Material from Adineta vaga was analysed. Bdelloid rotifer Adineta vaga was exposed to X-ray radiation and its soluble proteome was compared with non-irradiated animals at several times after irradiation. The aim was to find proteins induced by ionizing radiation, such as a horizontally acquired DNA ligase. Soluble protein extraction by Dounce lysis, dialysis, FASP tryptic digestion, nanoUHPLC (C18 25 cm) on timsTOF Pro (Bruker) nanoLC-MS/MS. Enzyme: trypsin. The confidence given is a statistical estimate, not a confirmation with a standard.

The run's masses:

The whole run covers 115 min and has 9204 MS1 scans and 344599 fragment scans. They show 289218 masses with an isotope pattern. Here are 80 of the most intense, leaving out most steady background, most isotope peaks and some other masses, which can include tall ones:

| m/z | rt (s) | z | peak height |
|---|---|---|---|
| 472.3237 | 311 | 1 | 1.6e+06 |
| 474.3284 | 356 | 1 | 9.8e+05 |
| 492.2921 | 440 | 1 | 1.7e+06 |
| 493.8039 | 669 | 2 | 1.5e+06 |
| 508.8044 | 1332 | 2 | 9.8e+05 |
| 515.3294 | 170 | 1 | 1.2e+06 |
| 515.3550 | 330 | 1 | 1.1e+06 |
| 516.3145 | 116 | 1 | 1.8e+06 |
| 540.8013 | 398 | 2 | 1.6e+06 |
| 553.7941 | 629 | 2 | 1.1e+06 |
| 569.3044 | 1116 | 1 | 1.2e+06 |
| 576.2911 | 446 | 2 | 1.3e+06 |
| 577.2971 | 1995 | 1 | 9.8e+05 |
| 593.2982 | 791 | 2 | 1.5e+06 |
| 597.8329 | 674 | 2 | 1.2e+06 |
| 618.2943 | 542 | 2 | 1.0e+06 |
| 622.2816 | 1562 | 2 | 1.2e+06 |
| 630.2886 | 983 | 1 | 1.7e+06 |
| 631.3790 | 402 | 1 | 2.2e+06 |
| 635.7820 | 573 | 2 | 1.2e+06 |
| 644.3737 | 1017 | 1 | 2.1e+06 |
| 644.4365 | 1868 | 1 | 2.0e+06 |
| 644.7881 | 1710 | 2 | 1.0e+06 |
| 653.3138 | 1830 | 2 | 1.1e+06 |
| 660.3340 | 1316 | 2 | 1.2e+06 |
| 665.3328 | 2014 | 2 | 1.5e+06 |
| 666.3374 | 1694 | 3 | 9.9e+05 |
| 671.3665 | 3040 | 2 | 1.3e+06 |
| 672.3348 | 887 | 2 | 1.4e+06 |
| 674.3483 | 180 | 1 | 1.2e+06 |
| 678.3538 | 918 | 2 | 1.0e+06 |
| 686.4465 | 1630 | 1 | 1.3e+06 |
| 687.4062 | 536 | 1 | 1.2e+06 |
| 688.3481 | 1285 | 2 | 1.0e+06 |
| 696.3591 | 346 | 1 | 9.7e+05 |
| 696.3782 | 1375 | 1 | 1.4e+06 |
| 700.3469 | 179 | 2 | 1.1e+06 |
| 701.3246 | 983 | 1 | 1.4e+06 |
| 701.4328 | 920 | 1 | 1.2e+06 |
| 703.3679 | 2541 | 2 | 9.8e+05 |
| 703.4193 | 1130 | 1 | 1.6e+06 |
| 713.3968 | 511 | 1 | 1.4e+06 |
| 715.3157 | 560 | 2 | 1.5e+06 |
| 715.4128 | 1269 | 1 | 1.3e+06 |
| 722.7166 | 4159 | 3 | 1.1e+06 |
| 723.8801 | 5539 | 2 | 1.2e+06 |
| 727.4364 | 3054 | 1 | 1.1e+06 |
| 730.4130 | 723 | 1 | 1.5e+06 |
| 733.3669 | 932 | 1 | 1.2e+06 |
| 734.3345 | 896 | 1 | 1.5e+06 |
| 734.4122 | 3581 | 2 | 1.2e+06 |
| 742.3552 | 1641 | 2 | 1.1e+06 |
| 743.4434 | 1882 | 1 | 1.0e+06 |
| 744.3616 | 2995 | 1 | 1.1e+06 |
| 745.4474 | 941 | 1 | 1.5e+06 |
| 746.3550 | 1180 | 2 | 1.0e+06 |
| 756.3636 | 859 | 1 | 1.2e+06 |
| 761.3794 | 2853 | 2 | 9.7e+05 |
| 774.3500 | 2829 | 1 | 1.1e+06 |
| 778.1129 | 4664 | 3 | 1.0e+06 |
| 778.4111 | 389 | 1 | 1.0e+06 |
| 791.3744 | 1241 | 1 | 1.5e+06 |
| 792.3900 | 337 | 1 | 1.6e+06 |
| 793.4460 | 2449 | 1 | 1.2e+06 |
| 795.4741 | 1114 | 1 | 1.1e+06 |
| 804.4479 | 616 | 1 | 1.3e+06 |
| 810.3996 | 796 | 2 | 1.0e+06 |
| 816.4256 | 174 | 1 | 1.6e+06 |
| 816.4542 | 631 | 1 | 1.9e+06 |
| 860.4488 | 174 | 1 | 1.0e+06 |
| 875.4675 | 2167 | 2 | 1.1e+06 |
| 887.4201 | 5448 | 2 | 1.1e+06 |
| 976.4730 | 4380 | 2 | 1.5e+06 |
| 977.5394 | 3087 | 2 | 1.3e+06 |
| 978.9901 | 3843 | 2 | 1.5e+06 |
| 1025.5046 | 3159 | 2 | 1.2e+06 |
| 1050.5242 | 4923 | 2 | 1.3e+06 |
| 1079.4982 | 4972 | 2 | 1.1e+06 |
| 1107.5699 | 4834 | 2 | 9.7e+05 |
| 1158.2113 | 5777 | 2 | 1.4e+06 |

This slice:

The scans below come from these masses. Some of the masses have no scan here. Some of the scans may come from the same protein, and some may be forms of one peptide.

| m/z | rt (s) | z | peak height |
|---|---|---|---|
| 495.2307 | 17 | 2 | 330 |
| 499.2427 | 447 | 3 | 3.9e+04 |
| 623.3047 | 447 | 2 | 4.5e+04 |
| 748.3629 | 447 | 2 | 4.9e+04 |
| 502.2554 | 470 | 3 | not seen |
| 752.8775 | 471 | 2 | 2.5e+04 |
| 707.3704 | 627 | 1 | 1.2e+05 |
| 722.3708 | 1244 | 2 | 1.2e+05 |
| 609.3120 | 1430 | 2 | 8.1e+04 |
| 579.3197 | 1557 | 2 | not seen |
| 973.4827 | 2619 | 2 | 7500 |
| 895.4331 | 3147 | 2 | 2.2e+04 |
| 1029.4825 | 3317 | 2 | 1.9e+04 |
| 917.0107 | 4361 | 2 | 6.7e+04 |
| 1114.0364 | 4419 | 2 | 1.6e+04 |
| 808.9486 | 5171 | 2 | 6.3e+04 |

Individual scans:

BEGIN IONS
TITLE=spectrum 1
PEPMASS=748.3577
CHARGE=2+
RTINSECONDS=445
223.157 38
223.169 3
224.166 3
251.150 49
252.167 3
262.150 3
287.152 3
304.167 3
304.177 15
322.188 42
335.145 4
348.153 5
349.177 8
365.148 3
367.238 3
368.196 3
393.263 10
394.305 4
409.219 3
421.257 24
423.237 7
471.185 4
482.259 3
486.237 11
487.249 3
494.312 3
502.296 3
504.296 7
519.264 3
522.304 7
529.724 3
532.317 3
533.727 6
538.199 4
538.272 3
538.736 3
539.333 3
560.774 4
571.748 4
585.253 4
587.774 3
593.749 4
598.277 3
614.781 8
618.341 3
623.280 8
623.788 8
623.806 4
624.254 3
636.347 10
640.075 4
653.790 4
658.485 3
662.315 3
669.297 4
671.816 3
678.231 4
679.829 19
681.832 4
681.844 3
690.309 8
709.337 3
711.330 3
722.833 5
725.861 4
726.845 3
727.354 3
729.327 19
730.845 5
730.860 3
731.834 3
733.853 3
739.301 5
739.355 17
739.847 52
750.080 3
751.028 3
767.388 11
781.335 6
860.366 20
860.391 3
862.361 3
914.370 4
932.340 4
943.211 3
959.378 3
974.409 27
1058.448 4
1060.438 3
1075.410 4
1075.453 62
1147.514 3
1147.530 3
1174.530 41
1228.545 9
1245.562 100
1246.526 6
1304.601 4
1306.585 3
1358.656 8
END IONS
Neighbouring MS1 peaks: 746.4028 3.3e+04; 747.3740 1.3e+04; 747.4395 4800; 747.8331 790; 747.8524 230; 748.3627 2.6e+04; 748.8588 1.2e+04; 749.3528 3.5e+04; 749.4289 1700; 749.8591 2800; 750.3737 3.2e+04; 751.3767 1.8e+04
Annotation: y2 +SR (262.150) | y3 +S (349.177) | y4 +H (486.237) | y6 +NE (729.327) | y7 +M (860.366) | y8 +N (974.409) | y9 +T (1075.453) | y10 +V (1174.530) | y10 2+ (587.774) | y11 +A (1245.562) | y11 2+ (623.280) | y12 +I (1358.656) | y12 2+ (679.829) | b2 +HI (251.150) | b3 +A (322.188) | b4 +V (421.257) | b5 +T (522.304) | b6 +N (636.347) | b7 +M (767.388) | b10 +NEH (1147.530) | y6-H2O (711.330) | y9-NH3 (1058.448) | y9-NH3 2+ (529.724) | y11-NH3 (1228.545) | y11-NH3 2+ (614.781) | b3-H2O (304.177) | b5-H2O (504.296) | b6-H2O (618.341) | a2 (223.157) | a4 (393.263) | a5 (494.312) | prec-H2O 2+ (739.355) | prec-NH3 2+ (739.847)
Top candidate: HIAVTNMNEHSSR [very high]
Source protein: Kinesin heavy chain (EDS130_LOCUS35653, A0A815KE27, Adineta ricciae)

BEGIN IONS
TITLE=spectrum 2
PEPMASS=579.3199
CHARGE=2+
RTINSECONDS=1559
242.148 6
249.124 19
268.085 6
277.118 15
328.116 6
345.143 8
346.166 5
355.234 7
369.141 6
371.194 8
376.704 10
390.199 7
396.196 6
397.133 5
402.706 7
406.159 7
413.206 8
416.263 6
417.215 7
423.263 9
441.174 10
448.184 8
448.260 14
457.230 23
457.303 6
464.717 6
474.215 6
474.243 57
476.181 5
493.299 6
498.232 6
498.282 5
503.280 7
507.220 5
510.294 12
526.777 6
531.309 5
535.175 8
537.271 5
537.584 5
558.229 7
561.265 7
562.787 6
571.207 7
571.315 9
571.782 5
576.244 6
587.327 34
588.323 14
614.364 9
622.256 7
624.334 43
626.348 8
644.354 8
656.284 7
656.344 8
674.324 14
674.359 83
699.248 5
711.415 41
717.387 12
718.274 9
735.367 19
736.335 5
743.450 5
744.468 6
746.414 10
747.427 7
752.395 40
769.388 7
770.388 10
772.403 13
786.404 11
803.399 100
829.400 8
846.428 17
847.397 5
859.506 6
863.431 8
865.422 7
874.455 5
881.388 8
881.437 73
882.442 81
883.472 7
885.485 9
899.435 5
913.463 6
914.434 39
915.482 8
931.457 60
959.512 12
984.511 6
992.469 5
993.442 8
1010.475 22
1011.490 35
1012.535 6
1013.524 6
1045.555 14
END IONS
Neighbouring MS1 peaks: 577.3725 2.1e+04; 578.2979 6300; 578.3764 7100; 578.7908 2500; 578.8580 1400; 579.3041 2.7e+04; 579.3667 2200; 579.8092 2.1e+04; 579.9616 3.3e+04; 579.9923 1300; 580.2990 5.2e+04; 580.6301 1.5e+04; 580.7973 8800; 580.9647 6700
Annotation: y4 (417.215) | y5 +G (474.243) | y6 +L (587.327) | y7 +S (674.359) | y8 +E (803.399) | y9 +Q (931.457) | b3 +ILQ (355.234) | b5 +ES (571.315) | y7-H2O (656.344) | y9-NH3 (914.434) | y9-H2O 2+ (457.230) | internal QES (345.143) | internal LQE (371.194)
Top candidate: ILQESLGGNAR [high]
Source protein: Kinesin heavy chain (EDS130_LOCUS35653, A0A815KE27, Adineta ricciae)

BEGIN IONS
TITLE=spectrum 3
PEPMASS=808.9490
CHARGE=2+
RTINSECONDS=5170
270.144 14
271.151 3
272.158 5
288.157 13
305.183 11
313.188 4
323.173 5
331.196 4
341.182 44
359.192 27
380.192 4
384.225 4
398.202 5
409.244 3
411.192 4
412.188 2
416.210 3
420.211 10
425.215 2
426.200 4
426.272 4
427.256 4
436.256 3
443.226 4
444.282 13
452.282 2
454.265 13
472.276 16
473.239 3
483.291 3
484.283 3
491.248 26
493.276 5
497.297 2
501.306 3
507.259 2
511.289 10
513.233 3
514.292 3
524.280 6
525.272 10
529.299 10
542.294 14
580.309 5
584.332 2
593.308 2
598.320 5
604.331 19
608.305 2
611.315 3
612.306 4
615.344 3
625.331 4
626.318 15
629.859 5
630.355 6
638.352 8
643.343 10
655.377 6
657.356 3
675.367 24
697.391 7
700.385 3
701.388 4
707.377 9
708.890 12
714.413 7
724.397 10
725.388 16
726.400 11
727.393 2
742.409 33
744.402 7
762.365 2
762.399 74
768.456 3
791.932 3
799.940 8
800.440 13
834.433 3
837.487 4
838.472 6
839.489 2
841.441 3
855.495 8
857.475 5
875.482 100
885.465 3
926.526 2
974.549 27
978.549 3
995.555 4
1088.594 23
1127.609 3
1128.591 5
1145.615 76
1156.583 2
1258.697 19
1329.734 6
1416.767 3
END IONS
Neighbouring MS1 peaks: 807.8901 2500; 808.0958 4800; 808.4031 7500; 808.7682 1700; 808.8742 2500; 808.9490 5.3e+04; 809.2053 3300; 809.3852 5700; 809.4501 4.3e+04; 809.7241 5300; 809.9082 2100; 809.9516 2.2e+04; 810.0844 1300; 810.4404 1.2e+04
Annotation: y3 +GTK (305.183) | y4 +D (420.211) | y5 +A (491.248) | y6 +L (604.331) | y7 +A (675.367) | y8 +S (762.399) | y9 +I (875.482) | y10 +V (974.549) | y11 +N (1088.594) | y12 +G (1145.615) | y13 +L (1258.697) | y13 2+ (629.859) | y14 +A (1329.734) | y15 +S (1416.767) | y15 2+ (708.890) | b3 +SLS (288.157) | b4 +A (359.192) | b5 +L (472.276) | b6 +G (529.299) | b7 +N (643.343) | b8 +V (742.409) | b9 +I (855.495) | y5-H2O (473.239) | y7-H2O (657.356) | y9-H2O (857.475) | y12-H2O (1127.609) | y12-NH3 (1128.591) | b3-H2O (270.144) | b4-H2O (341.182) | b5-H2O (454.265) | b6-H2O (511.289) | b7-H2O (625.331) | b7-NH3 (626.318) | b8-H2O (724.397) | b8-NH3 (725.388) | b9-H2O (837.487) | b9-NH3 (838.472) | b11-H2O (995.555) | a4 (331.196) | a5 (444.282) | a6 (501.306) | a7 (615.344) | a8 (714.413) | prec-H2O 2+ (799.940) | prec-NH3 2+ (800.440) | internal LGNV (384.225) | y13 2+ iso1 (630.355)
Top candidate: SLSALGNVISALADGTK [very high]
Source protein: Kinesin heavy chain (EDS130_LOCUS35653, A0A815KE27, Adineta ricciae)

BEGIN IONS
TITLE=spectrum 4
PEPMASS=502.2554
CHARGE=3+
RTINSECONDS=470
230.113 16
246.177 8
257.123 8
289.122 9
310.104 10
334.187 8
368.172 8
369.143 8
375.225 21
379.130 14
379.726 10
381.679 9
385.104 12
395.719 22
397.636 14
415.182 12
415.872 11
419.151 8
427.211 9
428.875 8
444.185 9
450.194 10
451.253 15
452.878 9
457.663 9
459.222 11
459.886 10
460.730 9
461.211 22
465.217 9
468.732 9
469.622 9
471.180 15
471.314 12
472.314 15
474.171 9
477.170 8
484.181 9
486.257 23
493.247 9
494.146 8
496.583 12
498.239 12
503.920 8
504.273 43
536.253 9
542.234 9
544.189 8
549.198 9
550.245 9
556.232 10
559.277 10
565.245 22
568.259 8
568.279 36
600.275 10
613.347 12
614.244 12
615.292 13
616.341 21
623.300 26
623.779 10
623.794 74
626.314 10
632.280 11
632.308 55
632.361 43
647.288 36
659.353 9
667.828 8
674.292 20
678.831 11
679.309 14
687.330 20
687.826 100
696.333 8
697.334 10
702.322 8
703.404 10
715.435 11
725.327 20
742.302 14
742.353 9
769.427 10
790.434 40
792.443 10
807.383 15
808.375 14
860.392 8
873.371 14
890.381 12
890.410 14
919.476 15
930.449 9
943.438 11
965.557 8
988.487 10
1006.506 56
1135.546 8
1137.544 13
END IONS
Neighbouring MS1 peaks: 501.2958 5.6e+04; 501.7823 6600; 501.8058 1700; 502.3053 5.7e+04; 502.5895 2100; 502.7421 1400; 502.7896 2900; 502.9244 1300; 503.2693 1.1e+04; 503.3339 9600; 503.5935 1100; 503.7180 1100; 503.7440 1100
Annotation: y2 +VK (246.177) | y3 +E (375.225) | y4 +E (504.273) | y5 +K (632.361) | y6 +A (703.404) | y7 +S (790.434) | y7 2+ (395.719) | y8 +E (919.476) | y9 +S (1006.506) | y10 +E (1135.546) | y10 2+ (568.279) | y11 2+ +Q (632.308) | y12 2+ +Q (696.333) | y4-H2O (486.257) | y9-H2O (988.487) | y10-H2O 2+ (559.277) | y11-H2O 2+ (623.300) | y11-NH3 2+ (623.794) | y12-H2O 2+ (687.330) | y12-NH3 2+ (687.826) | prec-NH3 3+ (496.583) | internal QQ (257.123)
Top candidate: LQQESESAKEEVK [very high]
Source protein: Kinesin heavy chain (EDS130_LOCUS35653, A0A815KE27, Adineta ricciae)

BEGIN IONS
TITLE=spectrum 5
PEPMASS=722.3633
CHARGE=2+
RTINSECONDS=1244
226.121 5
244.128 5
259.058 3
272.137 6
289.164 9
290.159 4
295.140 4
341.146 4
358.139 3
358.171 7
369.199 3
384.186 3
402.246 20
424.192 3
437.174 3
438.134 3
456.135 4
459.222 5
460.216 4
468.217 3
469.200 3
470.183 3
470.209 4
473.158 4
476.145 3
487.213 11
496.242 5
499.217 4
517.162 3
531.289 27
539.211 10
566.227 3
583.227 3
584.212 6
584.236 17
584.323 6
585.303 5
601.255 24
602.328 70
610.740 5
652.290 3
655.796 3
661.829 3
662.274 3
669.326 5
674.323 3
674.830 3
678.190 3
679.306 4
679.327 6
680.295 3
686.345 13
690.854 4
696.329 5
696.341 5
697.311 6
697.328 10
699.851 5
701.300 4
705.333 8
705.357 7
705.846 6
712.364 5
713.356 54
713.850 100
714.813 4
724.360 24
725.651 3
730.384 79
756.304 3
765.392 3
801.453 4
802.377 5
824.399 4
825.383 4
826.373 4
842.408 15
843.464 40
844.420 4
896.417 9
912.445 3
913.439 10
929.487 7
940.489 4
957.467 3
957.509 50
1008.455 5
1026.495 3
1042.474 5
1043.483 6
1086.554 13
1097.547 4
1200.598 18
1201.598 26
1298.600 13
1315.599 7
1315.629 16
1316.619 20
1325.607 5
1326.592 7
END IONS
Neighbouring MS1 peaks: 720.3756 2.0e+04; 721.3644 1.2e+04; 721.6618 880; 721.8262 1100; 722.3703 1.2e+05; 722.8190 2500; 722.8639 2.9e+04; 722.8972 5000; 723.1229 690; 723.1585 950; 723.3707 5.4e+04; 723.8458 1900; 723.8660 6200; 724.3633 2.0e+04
Annotation: y2 +NR (289.164) | y3 +L (402.246) | y4 +E (531.289) | y5 +A (602.328) | y6 +Q (730.384) | y7 +L (843.464) | y8 +N (957.509) | y9 +E (1086.554) | y10 +N (1200.598) | y11 +D (1315.629) | b2 +KD (244.128) | b3 +N (358.171) | b4 +E (487.213) | b5 +N (601.255) | b7 +LQ (842.408) | b8 +A (913.439) | b9 +E (1042.474) | y2-NH3 (272.137) | y5-H2O (584.323) | y5-NH3 (585.303) | y6-H2O (712.364) | y8-NH3 (940.489) | y11-NH3 (1298.600) | b2-H2O (226.121) | b3-NH3 (341.146) | b4-H2O (469.200) | b4-NH3 (470.183) | b5-NH3 (584.236) | b6-H2O (696.329) | b6-NH3 (697.311) | b7-H2O (824.399) | b7-NH3 (825.383) | b8-NH3 (896.417) | a4 (459.222) | prec-H2O 2+ (713.356) | prec-NH3 2+ (713.850) | b9 iso1 (1043.483) | y10 iso1 (1201.598)
Top candidate: KDNENLQAELNR [very high]
Source protein: Kinesin heavy chain (EDS130_LOCUS35653, A0A815KE27, Adineta ricciae)

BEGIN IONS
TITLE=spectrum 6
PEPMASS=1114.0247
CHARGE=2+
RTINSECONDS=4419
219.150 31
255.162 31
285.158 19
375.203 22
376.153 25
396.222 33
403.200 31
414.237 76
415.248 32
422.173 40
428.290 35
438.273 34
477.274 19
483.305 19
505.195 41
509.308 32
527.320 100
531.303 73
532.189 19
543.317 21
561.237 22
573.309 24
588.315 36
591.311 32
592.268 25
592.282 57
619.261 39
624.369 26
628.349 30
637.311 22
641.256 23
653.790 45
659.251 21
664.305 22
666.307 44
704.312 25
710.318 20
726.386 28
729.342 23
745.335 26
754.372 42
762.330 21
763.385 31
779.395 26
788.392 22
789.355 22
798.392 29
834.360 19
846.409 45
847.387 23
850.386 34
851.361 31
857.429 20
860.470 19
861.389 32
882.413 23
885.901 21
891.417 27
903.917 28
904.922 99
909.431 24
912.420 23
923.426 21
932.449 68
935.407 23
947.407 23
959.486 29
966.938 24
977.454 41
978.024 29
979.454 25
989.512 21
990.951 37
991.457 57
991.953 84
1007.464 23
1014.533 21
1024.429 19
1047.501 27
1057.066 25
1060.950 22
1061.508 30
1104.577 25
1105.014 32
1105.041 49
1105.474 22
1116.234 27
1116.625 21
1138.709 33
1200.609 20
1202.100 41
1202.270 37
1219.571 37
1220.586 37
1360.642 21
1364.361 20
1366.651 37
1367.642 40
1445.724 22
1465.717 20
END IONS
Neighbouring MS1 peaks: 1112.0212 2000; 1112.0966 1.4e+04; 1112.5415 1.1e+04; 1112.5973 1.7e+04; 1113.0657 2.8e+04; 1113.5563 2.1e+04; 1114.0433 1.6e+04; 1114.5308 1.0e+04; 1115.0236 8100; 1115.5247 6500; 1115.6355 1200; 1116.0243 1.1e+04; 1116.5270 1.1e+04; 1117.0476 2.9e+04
Annotation: y3 +NNR (403.200) | y4 +K (531.303) | y5 +G (588.315) | y7 +EE (846.409) | y8 +M (977.454) | y10 +EI (1219.571) | y11 +F (1366.651) | y12 +V (1465.717) | y15 2+ +PDE (903.917) | y17 2+ +SS (990.951) | b7 (762.330) | b8 +V (861.389) | y13-NH3 2+ (789.355) | a2 (219.150) | prec-H2O 2+ (1105.014) | y17 2+ iso1 (991.457) | y17 2+ iso2 (991.953)
Top candidate: FVSSPDEVFEIMEEGKNNR [very high]
Source protein: Kinesin heavy chain (EDS130_LOCUS35653, A0A815KE27, Adineta ricciae)

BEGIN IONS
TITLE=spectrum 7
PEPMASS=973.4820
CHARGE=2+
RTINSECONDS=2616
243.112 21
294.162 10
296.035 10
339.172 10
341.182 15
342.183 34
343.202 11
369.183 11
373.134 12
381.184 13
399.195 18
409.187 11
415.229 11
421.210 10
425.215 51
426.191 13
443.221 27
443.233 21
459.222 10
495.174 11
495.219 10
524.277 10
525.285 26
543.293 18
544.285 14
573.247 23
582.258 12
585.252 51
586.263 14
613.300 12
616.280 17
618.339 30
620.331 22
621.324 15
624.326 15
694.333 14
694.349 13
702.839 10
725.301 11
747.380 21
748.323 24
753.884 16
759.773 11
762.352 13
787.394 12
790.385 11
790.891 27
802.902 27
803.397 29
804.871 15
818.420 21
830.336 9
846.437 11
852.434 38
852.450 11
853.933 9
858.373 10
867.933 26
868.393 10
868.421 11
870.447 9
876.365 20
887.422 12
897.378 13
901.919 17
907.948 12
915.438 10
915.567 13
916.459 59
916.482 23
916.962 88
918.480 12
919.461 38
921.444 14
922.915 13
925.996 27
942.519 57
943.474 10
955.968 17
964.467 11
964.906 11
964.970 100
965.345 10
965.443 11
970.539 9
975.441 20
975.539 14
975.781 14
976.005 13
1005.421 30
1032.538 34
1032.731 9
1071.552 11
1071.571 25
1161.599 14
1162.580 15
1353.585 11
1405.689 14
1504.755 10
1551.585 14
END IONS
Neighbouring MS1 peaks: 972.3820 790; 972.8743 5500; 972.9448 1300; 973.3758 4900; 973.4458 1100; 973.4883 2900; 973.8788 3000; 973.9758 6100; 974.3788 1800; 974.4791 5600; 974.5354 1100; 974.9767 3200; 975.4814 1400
Annotation: y4 (618.339) | y5 +E (747.380) | y6 +A (818.420) | y7 +T (919.461) | y8 +L (1032.538) | y9 +E (1161.599) | y11 2+ +NE (702.839) | y13 2+ +TV (802.902) | y14 2+ +V (852.434) | y15 2+ +Q (916.459) | b2 +NQ (243.112) | b3 +V (342.183) | b4 +T (443.221) | y11-NH3 2+ (694.333) | y15-NH3 2+ (907.948) | b4-H2O (425.215) | b4-NH3 (426.191) | b5-H2O (524.277) | b8-NH3 (897.378) | a4 (415.229) | prec-H2O 2+ (964.467) | prec-NH3 2+ (964.970) | internal NEE (373.134) | y13 2+ iso1 (803.397) | y15 2+ iso1 (916.962)
Top candidate: NQVTVNEELTAEEWKR [very high]
Source protein: Kinesin heavy chain (EDS130_LOCUS35653, A0A815KE27, Adineta ricciae)

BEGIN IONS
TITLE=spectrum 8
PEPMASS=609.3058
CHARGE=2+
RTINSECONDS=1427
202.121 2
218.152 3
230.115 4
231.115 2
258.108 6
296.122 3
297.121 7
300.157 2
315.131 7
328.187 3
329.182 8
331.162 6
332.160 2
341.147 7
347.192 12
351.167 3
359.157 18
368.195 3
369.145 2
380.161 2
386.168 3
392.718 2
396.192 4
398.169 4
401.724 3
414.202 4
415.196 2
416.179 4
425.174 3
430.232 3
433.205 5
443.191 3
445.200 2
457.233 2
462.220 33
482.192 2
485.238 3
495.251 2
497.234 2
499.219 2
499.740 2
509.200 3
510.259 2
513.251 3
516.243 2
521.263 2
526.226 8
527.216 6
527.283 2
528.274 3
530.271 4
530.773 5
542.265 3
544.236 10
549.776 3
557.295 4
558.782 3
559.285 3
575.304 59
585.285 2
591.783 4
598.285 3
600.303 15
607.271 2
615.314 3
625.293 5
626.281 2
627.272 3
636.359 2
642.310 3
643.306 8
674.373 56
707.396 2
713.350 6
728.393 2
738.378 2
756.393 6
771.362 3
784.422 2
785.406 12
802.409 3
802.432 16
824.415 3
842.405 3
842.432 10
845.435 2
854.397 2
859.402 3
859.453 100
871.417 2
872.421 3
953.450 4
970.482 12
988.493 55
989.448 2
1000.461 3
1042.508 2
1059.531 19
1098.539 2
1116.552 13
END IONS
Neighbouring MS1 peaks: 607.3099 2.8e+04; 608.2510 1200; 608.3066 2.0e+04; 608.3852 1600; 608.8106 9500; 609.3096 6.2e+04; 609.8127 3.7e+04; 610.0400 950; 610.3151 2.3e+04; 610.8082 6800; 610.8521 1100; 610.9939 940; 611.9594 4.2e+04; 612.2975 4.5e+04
Annotation: y2 +AK (218.152) | y3 +E (347.192) | y4 +D (462.220) | y5 +L (575.304) | y6 +V (674.373) | y7 +Q (802.432) | y7 2+ (401.724) | y8 +G (859.453) | y8 2+ (430.232) | y9 +E (988.493) | y10 +A (1059.531) | y10 2+ (530.271) | y11 +G (1116.552) | y11 2+ (558.782) | b3 +TGA (230.115) | b4 +E (359.157) | b5 +G (416.179) | b6 +Q (544.236) | b7 +V (643.306) | b8 +L (756.393) | b9 +D (871.417) | b10 +E (1000.461) | y3-H2O (329.182) | y4-NH3 (445.200) | y5-H2O (557.295) | y7-H2O (784.422) | y7-NH3 (785.406) | y7-H2O 2+ (392.718) | y8-NH3 (842.432) | y9-H2O (970.482) | y10-NH3 (1042.508) | y10-H2O 2+ (521.263) | y11-H2O (1098.539) | y11-H2O 2+ (549.776) | b4-H2O (341.147) | b5-H2O (398.169) | b6-H2O (526.226) | b6-NH3 (527.216) | b7-H2O (625.293) | b7-NH3 (626.281) | b8-H2O (738.378) | b9-NH3 (854.397) | a3 (202.121) | a4 (331.162) | a6 (516.243) | a7 (615.314) | a8 (728.393) | prec-H2O 2+ (600.303) | internal GAE (258.108) | internal EGQ-H2O (297.121) | internal EGQ (315.131) | internal VLD (328.187) | internal AEGQ (386.168) | internal EGQV (414.202) | internal VLDE (457.233) | y10 2+ iso1 (530.773) | y11 2+ iso1 (559.285)
Top candidate: TGAEGQVLDEAK [very high]
Source protein: Kinesin heavy chain (EDS130_LOCUS35653, A0A815KE27, Adineta ricciae)

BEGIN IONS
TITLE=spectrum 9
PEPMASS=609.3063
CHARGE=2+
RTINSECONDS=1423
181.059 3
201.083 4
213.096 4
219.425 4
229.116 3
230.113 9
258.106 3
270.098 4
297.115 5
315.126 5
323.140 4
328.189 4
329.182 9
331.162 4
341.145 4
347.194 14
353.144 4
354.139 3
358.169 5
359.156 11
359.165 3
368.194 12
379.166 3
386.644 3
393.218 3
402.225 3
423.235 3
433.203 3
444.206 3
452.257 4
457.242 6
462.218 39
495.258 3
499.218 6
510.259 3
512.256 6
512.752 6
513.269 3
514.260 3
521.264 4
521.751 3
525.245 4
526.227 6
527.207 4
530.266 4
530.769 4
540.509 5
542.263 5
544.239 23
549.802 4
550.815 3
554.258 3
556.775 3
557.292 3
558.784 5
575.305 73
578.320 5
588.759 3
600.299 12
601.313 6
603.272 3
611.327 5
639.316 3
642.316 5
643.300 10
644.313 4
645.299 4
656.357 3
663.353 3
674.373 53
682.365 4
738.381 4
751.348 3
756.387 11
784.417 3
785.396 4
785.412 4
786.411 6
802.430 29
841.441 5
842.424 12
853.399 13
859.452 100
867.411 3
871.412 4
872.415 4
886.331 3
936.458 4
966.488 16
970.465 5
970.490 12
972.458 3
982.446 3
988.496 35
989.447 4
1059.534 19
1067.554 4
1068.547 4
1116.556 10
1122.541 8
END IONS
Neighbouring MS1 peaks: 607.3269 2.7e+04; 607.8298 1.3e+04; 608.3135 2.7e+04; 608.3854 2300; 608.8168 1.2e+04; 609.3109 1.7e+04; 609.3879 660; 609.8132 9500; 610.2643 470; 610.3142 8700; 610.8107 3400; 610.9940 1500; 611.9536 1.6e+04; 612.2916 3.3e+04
The same precursor as scan 8 and at about the same time. Shared peaks include scan 8's y6, y7, y8, y9, y10, y10 2+, y11 and y11 2+.
Annotation: y3 +EAK (347.194) | y4 +D (462.218) | y5 +L (575.305) | y6 +V (674.373) | y7 +Q (802.430) | y8 +G (859.452) | y9 +E (988.496) | y10 +A (1059.534) | y10 2+ (530.266) | y11 +G (1116.556) | y11 2+ (558.784) | b3 +TGA (230.113) | b4 +E (359.156) | b6 +GQ (544.239) | b7 +V (643.300) | b8 +L (756.387) | b9 +D (871.412) | y3-H2O (329.182) | y4-H2O (444.206) | y5-H2O (557.292) | y6-H2O (656.357) | y7-H2O (784.417) | y7-NH3 (785.396) | y8-H2O (841.441) | y8-NH3 (842.424) | y9-H2O (970.490) | y10-H2O 2+ (521.264) | y10-NH3 2+ (521.751) | b4-H2O (341.145) | b6-H2O (526.227) | b6-NH3 (527.207) | b8-H2O (738.381) | b9-H2O (853.399) | b10-H2O (982.446) | a4 (331.162) | prec-H2O 2+ (600.299) | internal LD (229.116) | internal GAE (258.106) | internal VLD (328.189) | y10 2+ iso1 (530.769)
Top candidate: TGAEGQVLDEAK [very high]
Source protein: Kinesin heavy chain (EDS130_LOCUS35653, A0A815KE27, Adineta ricciae)

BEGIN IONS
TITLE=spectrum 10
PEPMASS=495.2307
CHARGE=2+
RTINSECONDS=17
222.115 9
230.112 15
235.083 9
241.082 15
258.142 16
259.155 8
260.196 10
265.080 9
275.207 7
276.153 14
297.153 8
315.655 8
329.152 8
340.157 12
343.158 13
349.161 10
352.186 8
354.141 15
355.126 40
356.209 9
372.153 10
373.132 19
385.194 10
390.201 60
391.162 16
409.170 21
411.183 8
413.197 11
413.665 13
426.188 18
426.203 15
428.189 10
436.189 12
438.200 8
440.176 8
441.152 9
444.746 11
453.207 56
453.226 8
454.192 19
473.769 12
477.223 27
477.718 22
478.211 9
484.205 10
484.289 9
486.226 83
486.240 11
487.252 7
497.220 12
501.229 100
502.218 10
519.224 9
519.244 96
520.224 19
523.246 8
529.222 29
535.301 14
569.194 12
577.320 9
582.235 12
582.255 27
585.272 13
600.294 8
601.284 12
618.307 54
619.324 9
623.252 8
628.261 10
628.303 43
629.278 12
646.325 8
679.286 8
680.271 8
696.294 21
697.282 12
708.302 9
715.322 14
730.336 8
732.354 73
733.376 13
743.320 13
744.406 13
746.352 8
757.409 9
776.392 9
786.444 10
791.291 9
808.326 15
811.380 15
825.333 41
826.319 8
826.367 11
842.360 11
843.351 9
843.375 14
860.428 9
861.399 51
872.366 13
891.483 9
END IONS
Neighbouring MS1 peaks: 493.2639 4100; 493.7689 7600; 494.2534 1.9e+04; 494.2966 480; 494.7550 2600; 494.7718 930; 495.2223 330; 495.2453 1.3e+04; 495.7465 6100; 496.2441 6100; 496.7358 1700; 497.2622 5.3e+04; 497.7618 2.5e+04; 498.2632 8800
Annotation: y2 +EK (276.153) | y3 +N (390.201) | y4 +E (519.244) | y5 +V (618.307) | y6 +N (732.354) | y7 +E (861.399) | b3 +QEN (372.153) | b7 (843.351) | y2-H2O (258.142) | y4-H2O (501.229) | y4-NH3 (502.218) | y5-H2O (600.294) | y5-NH3 (601.284) | y6-NH3 (715.322) | b2-NH3 (241.082) | b3-H2O (354.141) | b3-NH3 (355.126) | b4-H2O (453.207) | b4-NH3 (454.192) | b5-H2O (582.255) | b6-H2O (696.294) | b6-NH3 (697.282) | b7-H2O (825.333) | b7-NH3 (826.319) | a2 (230.112) | prec-H2O 2+ (486.226)
Top candidate: QENVENEK [very high]
Source protein: Kinesin heavy chain (EDS130_LOCUS35653, A0A815KE27, Adineta ricciae)

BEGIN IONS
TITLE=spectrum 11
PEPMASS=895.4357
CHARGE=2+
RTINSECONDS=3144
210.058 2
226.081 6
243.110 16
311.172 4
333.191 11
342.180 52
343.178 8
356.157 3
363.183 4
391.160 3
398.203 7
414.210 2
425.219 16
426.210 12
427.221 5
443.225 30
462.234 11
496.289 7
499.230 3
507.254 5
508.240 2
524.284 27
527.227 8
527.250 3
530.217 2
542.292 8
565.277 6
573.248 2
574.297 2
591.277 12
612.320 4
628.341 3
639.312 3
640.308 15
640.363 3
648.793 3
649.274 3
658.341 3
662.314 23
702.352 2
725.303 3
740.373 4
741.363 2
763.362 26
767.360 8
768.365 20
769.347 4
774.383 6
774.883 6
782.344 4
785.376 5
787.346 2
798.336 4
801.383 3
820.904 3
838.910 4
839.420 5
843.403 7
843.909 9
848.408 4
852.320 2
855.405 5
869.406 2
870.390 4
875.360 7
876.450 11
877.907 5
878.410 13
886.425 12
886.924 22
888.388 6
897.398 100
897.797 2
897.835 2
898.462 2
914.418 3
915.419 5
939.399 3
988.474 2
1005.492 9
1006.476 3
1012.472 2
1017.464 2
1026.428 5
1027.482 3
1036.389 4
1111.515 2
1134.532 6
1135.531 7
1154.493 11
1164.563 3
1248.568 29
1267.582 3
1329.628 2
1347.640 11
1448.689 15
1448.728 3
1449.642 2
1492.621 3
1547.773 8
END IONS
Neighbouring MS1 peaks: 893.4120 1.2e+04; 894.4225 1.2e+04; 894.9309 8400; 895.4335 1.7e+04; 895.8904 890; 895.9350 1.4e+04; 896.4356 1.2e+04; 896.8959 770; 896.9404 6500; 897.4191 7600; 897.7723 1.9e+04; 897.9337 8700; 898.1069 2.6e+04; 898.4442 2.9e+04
Against scan 7, the neutral mass is about 156.09 Da lighter. The peaks in common include scan 7's b2, b3 and b4. Moved by the same mass: scan 7's y4 to 462.234 (y3 here), y5 to 591.277 (y4 here), y6 to 662.314 (y5 here), y7 to 763.362 (y6 here), y8 to 876.450 (y7 here).
Annotation: y2 +WK (333.191) | y3 +E (462.234) | y4 +E (591.277) | y5 +A (662.314) | y6 +T (763.362) | y7 +L (876.450) | y8 +E (1005.492) | y9 +E (1134.532) | y10 +N (1248.568) | y11 +V (1347.640) | y12 +T (1448.689) | y13 +V (1547.773) | y13 2+ (774.383) | b2 +NQ (243.110) | b3 +V (342.180) | b4 +T (443.225) | b5 +V (542.292) | b7 +NE (785.376) | b8 +E (914.418) | y8-NH3 (988.474) | y11-H2O (1329.628) | b2-NH3 (226.081) | b4-H2O (425.219) | b5-H2O (524.284) | b6-NH3 (639.312) | b7-H2O (767.360) | b8-NH3 (897.398) | b10-NH3 (1111.515) | prec-H2O 2+ (886.425) | prec-NH3 2+ (886.924) | y13 2+ iso1 (774.883) | y9 iso1 (1135.531)
Top candidate: NQVTVNEELTAEEWK [very high]
Source protein: Kinesin heavy chain (EDS130_LOCUS35653, A0A815KE27, Adineta ricciae)

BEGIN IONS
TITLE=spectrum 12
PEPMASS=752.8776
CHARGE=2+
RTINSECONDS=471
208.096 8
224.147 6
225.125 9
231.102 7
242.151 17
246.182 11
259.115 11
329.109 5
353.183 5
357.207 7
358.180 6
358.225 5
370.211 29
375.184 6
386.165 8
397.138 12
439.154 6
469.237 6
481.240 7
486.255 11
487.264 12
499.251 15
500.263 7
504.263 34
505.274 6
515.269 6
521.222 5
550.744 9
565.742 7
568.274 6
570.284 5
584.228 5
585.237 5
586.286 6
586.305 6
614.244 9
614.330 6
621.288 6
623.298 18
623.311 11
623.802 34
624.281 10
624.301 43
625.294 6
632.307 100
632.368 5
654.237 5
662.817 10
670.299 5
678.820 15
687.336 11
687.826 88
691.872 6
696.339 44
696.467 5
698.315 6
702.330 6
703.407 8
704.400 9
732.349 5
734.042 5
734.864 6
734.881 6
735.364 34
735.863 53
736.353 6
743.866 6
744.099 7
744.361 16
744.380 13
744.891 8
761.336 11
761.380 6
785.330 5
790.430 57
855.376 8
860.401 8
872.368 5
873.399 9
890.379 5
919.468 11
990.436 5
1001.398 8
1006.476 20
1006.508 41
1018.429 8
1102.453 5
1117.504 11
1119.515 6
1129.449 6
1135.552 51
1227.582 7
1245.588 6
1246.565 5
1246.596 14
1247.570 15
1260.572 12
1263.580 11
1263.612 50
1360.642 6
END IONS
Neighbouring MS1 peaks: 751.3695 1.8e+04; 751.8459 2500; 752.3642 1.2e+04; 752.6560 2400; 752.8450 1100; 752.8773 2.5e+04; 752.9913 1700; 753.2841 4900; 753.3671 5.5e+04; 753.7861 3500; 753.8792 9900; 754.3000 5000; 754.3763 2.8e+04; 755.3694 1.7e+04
The same neutral mass as scan 4, in a different charge state and at about the same time. The peaks in common include that scan's y6, y7, y8, y9, y10, y10 2+, y11 2+ and y12 2+.
Annotation: y2 +VK (246.182) | y4 +EE (504.263) | y5 +K (632.368) | y6 +A (703.407) | y7 +S (790.430) | y8 +E (919.468) | y9 +S (1006.508) | y10 +E (1135.552) | y10 2+ (568.274) | y11 +Q (1263.612) | y11 2+ (632.307) | y12 2+ +Q (696.339) | b2 +LQ (242.151) | b3 +Q (370.211) | b4 +E (499.251) | b5 +S (586.286) | b8 +ESA (873.399) | y3-H2O (357.207) | y4-H2O (486.255) | y11-H2O (1245.588) | y11-NH3 (1246.565) | y11-H2O 2+ (623.298) | y11-NH3 2+ (623.802) | y12-H2O 2+ (687.336) | y12-NH3 2+ (687.826) | b2-NH3 (225.125) | b3-NH3 (353.183) | b4-H2O (481.240) | b7-NH3 (785.330) | b8-H2O (855.376) | b11-H2O 2+ (621.288) | prec-H2O 2+ (743.866) | prec-NH3 2+ (744.361) | y11-NH3 2+ iso1 (624.301)
Top candidate: LQQESESAKEEVK [very high]
Source protein: Kinesin heavy chain (EDS130_LOCUS35653, A0A815KE27, Adineta ricciae)

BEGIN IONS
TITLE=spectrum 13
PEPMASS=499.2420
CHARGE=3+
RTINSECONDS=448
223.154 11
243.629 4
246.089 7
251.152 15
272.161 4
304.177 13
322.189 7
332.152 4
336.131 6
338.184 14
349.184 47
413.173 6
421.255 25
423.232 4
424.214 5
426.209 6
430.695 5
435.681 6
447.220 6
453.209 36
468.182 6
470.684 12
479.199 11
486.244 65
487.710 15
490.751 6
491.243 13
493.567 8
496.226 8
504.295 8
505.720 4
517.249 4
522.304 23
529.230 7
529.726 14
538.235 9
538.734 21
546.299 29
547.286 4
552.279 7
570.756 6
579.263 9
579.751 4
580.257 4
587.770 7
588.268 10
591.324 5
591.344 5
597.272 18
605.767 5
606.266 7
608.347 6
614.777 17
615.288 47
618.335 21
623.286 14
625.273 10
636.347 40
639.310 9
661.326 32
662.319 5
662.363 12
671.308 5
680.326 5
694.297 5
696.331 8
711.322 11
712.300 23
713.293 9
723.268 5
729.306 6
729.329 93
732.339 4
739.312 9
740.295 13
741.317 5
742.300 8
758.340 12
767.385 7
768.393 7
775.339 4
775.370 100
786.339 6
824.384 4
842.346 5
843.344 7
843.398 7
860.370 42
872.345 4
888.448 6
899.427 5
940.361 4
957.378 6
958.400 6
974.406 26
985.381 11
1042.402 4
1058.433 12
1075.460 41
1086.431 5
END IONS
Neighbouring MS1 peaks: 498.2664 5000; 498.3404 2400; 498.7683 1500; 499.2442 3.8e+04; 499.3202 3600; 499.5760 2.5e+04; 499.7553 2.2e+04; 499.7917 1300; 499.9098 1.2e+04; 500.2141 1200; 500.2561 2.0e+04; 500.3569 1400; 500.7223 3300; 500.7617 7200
Same neutral mass as scan 1, at another charge and at about the same time. Shared peaks include that scan's y3, y4, y6, y7, y8, y9, y10 2+ and y11 2+.
Annotation: y3 +SSR (349.184) | y4 +H (486.244) | y4 2+ (243.629) | y5 +E (615.288) | y6 +N (729.329) | y7 +M (860.370) | y7 2+ (430.695) | y8 +N (974.406) | y8 2+ (487.710) | y9 +T (1075.460) | y9 2+ (538.235) | y10 2+ +V (587.770) | y11 2+ +A (623.286) | b2 +HI (251.152) | b3 +A (322.189) | b4 +V (421.255) | b5 +T (522.304) | b6 +N (636.347) | b7 +M (767.385) | y5-H2O (597.272) | y6-H2O (711.322) | y6-NH3 (712.300) | y7-NH3 (843.344) | y8-NH3 (957.378) | y8-NH3 2+ (479.199) | y9-NH3 (1058.433) | y9-H2O 2+ (529.230) | y9-NH3 2+ (529.726) | y10-NH3 2+ (579.263) | y11-NH3 2+ (614.777) | y12-NH3 2+ (671.308) | b3-H2O (304.177) | b5-H2O (504.295) | b6-H2O (618.335) | a2 (223.154) | prec-NH3 3+ (493.567) | internal NM (246.089) | internal AVT (272.161) | internal NEHS (468.182)
Top candidate: HIAVTNMNEHSSR [very high]
Source protein: Kinesin heavy chain (EDS130_LOCUS35653, A0A815KE27, Adineta ricciae)

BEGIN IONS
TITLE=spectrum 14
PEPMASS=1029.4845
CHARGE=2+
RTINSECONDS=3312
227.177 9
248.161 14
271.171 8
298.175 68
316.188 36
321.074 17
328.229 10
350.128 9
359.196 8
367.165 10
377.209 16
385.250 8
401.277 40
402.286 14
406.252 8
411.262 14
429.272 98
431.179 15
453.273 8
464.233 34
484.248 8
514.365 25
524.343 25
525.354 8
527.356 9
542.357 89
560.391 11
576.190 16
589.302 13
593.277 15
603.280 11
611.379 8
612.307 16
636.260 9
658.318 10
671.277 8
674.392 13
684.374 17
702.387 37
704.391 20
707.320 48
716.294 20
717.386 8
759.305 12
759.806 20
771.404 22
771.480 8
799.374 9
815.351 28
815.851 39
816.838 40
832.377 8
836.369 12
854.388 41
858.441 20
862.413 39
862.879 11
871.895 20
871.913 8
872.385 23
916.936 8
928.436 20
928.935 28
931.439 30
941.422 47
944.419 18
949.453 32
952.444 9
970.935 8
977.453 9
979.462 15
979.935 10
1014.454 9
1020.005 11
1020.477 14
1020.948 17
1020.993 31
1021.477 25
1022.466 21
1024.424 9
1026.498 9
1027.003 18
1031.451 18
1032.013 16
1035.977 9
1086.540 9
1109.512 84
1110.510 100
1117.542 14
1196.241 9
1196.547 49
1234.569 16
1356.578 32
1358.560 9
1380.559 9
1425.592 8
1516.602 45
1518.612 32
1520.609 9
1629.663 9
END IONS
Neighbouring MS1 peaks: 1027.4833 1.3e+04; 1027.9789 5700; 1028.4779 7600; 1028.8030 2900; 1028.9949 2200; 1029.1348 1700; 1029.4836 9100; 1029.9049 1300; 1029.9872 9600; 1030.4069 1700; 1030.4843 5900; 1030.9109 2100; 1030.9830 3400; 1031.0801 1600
Annotation: y2 +TK (248.161) | y3 +E (377.209) | y4 +S (464.233) | y5 +E (593.277) | y6 +N (707.320) | y7 +F (854.388) | y8 +S (941.422) | y10 +PA (1109.512) | y11 +S (1196.547) | y12 +C[+57.0215] (1356.578) | y13 +C[+57.0215] (1516.602) | y14 2+ +I (815.351) | y15 2+ +I (871.895) | y16 2+ +I (928.436) | b3 +TTI (316.188) | b4 +I (429.272) | b5 +I (542.357) | b6 +C[+57.0215] (702.387) | b7 +C[+57.0215] (862.413) | b8 +S (949.453) | b10 +PA (1117.542) | y3-H2O (359.196) | y15-H2O 2+ (862.879) | b3-H2O (298.175) | b4-H2O (411.262) | b5-H2O (524.343) | b6-H2O (684.374) | b8-H2O (931.439) | a4 (401.277) | a5 (514.365) | a6 (674.392) | prec-H2O 2+ (1020.477) | internal II (227.177) | y14 2+ iso1 (815.851) | y16 2+ iso1 (928.935) | y10 iso1 (1110.510)
Top candidate: TTIIIC[+57.0215]C[+57.0215]SPASFNESETK [very high]
Source protein: Kinesin heavy chain (EDS130_LOCUS35653, A0A815KE27, Adineta ricciae)

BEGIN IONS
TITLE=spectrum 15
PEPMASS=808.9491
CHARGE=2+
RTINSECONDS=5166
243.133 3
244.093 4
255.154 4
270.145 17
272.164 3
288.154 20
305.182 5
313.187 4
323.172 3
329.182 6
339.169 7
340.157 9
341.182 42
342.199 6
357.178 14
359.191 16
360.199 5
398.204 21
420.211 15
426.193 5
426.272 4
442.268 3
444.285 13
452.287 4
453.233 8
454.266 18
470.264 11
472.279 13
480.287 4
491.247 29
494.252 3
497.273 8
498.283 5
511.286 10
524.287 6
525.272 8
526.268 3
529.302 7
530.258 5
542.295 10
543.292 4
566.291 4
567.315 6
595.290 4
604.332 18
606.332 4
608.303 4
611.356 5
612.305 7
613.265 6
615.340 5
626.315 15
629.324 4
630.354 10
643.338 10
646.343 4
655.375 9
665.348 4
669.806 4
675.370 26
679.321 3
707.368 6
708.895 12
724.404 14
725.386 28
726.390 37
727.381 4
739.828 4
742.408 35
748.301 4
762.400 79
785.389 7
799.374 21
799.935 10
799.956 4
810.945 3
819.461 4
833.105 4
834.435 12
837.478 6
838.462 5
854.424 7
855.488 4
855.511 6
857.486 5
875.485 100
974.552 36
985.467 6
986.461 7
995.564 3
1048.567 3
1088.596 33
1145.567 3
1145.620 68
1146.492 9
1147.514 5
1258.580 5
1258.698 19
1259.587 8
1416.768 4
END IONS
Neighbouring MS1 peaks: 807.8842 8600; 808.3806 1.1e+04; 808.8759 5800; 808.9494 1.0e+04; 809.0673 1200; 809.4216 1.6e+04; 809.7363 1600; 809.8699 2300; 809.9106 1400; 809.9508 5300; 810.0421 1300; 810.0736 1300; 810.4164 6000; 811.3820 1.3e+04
The same precursor as scan 3 and at about the same time. Shared peaks include that scan's y8, y9, y10, y11, y12, y13, y15 and y15 2+.
Annotation: y3 +GTK (305.182) | y4 +D (420.211) | y5 +A (491.247) | y6 +L (604.332) | y7 +A (675.370) | y8 +S (762.400) | y9 +I (875.485) | y10 +V (974.552) | y11 +N (1088.596) | y12 +G (1145.620) | y13 +L (1258.698) | y15 +SA (1416.768) | y15 2+ (708.895) | b3 +SLS (288.154) | b4 +A (359.191) | b5 +L (472.279) | b6 +G (529.302) | b7 +N (643.338) | b8 +V (742.408) | b9 +I (855.488) | y9-H2O (857.486) | b3-H2O (270.145) | b4-H2O (341.182) | b5-H2O (454.266) | b6-H2O (511.286) | b7-NH3 (626.315) | b8-H2O (724.404) | b8-NH3 (725.386) | b9-H2O (837.478) | b9-NH3 (838.462) | b11-H2O (995.564) | a5 (444.285) | prec-H2O 2+ (799.935) | internal ADG (244.093) | internal SALG (329.182) | internal LADG (357.178)
Top candidate: SLSALGNVISALADGTK [very high]
Source protein: Kinesin heavy chain (EDS130_LOCUS35653, A0A815KE27, Adineta ricciae)

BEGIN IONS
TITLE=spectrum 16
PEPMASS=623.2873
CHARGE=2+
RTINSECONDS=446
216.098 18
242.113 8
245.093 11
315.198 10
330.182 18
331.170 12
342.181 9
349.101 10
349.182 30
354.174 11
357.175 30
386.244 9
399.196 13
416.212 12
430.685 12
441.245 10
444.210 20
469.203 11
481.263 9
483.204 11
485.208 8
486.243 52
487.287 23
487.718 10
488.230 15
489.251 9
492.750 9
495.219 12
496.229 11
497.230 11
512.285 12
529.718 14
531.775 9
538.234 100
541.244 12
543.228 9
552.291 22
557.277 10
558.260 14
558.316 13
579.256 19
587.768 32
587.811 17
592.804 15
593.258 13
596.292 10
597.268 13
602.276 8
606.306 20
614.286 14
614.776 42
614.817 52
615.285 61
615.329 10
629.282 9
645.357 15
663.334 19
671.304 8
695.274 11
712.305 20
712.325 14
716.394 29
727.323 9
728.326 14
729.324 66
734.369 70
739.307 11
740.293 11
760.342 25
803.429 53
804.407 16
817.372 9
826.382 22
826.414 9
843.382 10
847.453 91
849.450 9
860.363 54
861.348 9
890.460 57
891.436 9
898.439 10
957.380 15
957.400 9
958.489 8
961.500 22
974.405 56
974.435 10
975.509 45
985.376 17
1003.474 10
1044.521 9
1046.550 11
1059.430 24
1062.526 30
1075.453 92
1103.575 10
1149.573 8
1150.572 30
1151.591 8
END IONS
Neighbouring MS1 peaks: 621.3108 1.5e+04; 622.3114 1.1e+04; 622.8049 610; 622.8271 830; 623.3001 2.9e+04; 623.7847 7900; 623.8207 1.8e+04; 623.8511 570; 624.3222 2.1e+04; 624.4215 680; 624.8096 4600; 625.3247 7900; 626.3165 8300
Compared with scan 1, this peptide measures about 250.14 Da lighter. The two peak together, so the shorter may have broken off the longer in the ion source. Shared peaks include scan 1's y3, y4, y6, y7, y8, y9 and y10 2+.
Annotation: y3 +SSR (349.182) | y4 +H (486.243) | y5 +E (615.285) | y6 +N (729.324) | y7 +M (860.363) | y7 2+ (430.685) | y8 +N (974.405) | y8 2+ (487.718) | y9 +T (1075.453) | y9 2+ (538.234) | y10 2+ +V (587.768) | b7 (760.342) | y3-H2O (331.170) | y5-H2O (597.268) | y6-NH3 (712.305) | y8-NH3 (957.380) | y9-NH3 2+ (529.718) | y10-NH3 2+ (579.256) | prec-H2O 2+ (614.286) | prec-NH3 2+ (614.776)
Top candidate: AVTNMNEHSSR [very high]
Source protein: Kinesin heavy chain (EDS130_LOCUS35653, A0A815KE27, Adineta ricciae)

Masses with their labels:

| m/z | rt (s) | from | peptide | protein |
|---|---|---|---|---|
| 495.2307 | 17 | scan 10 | QENVENEK | Kinesin heavy chain (A0A815KE27) |
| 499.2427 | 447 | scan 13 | HIAVTNMNEHSSR | Kinesin heavy chain (A0A815KE27) |
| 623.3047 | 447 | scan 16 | AVTNMNEHSSR | Kinesin heavy chain (A0A815KE27) |
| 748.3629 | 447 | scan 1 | HIAVTNMNEHSSR | Kinesin heavy chain (A0A815KE27) |
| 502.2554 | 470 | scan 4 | LQQESESAKEEVK | Kinesin heavy chain (A0A815KE27) |
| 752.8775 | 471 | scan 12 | LQQESESAKEEVK | Kinesin heavy chain (A0A815KE27) |
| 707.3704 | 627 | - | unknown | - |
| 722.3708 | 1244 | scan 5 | KDNENLQAELNR | Kinesin heavy chain (A0A815KE27) |
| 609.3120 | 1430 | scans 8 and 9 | TGAEGQVLDEAK | Kinesin heavy chain (A0A815KE27) |
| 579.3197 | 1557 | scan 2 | ILQESLGGNAR | Kinesin heavy chain (A0A815KE27) |
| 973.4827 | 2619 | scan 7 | NQVTVNEELTAEEWKR | Kinesin heavy chain (A0A815KE27) |
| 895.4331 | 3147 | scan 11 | NQVTVNEELTAEEWK | Kinesin heavy chain (A0A815KE27) |
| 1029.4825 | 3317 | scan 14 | TTIIIC[+57.0215]C[+57.0215]SPASFNESETK | Kinesin heavy chain (A0A815KE27) |
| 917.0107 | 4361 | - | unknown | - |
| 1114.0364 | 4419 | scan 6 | FVSSPDEVFEIMEEGKNNR | Kinesin heavy chain (A0A815KE27) |
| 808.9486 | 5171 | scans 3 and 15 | SLSALGNVISALADGTK | Kinesin heavy chain (A0A815KE27) |

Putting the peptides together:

- Scans 1, 2, 3, 4, 5, 6, 7, 8, 9, 10, 11, 12, 13, 14, 15 and 16: 12 peptides of Kinesin heavy chain (EDS130_LOCUS35653, A0A815KE27, Adineta ricciae). These scans cover residues 173-204, 215-222, 242-253, 258-274, 287-315, 329-344 and 481-505 of its 1166 residues.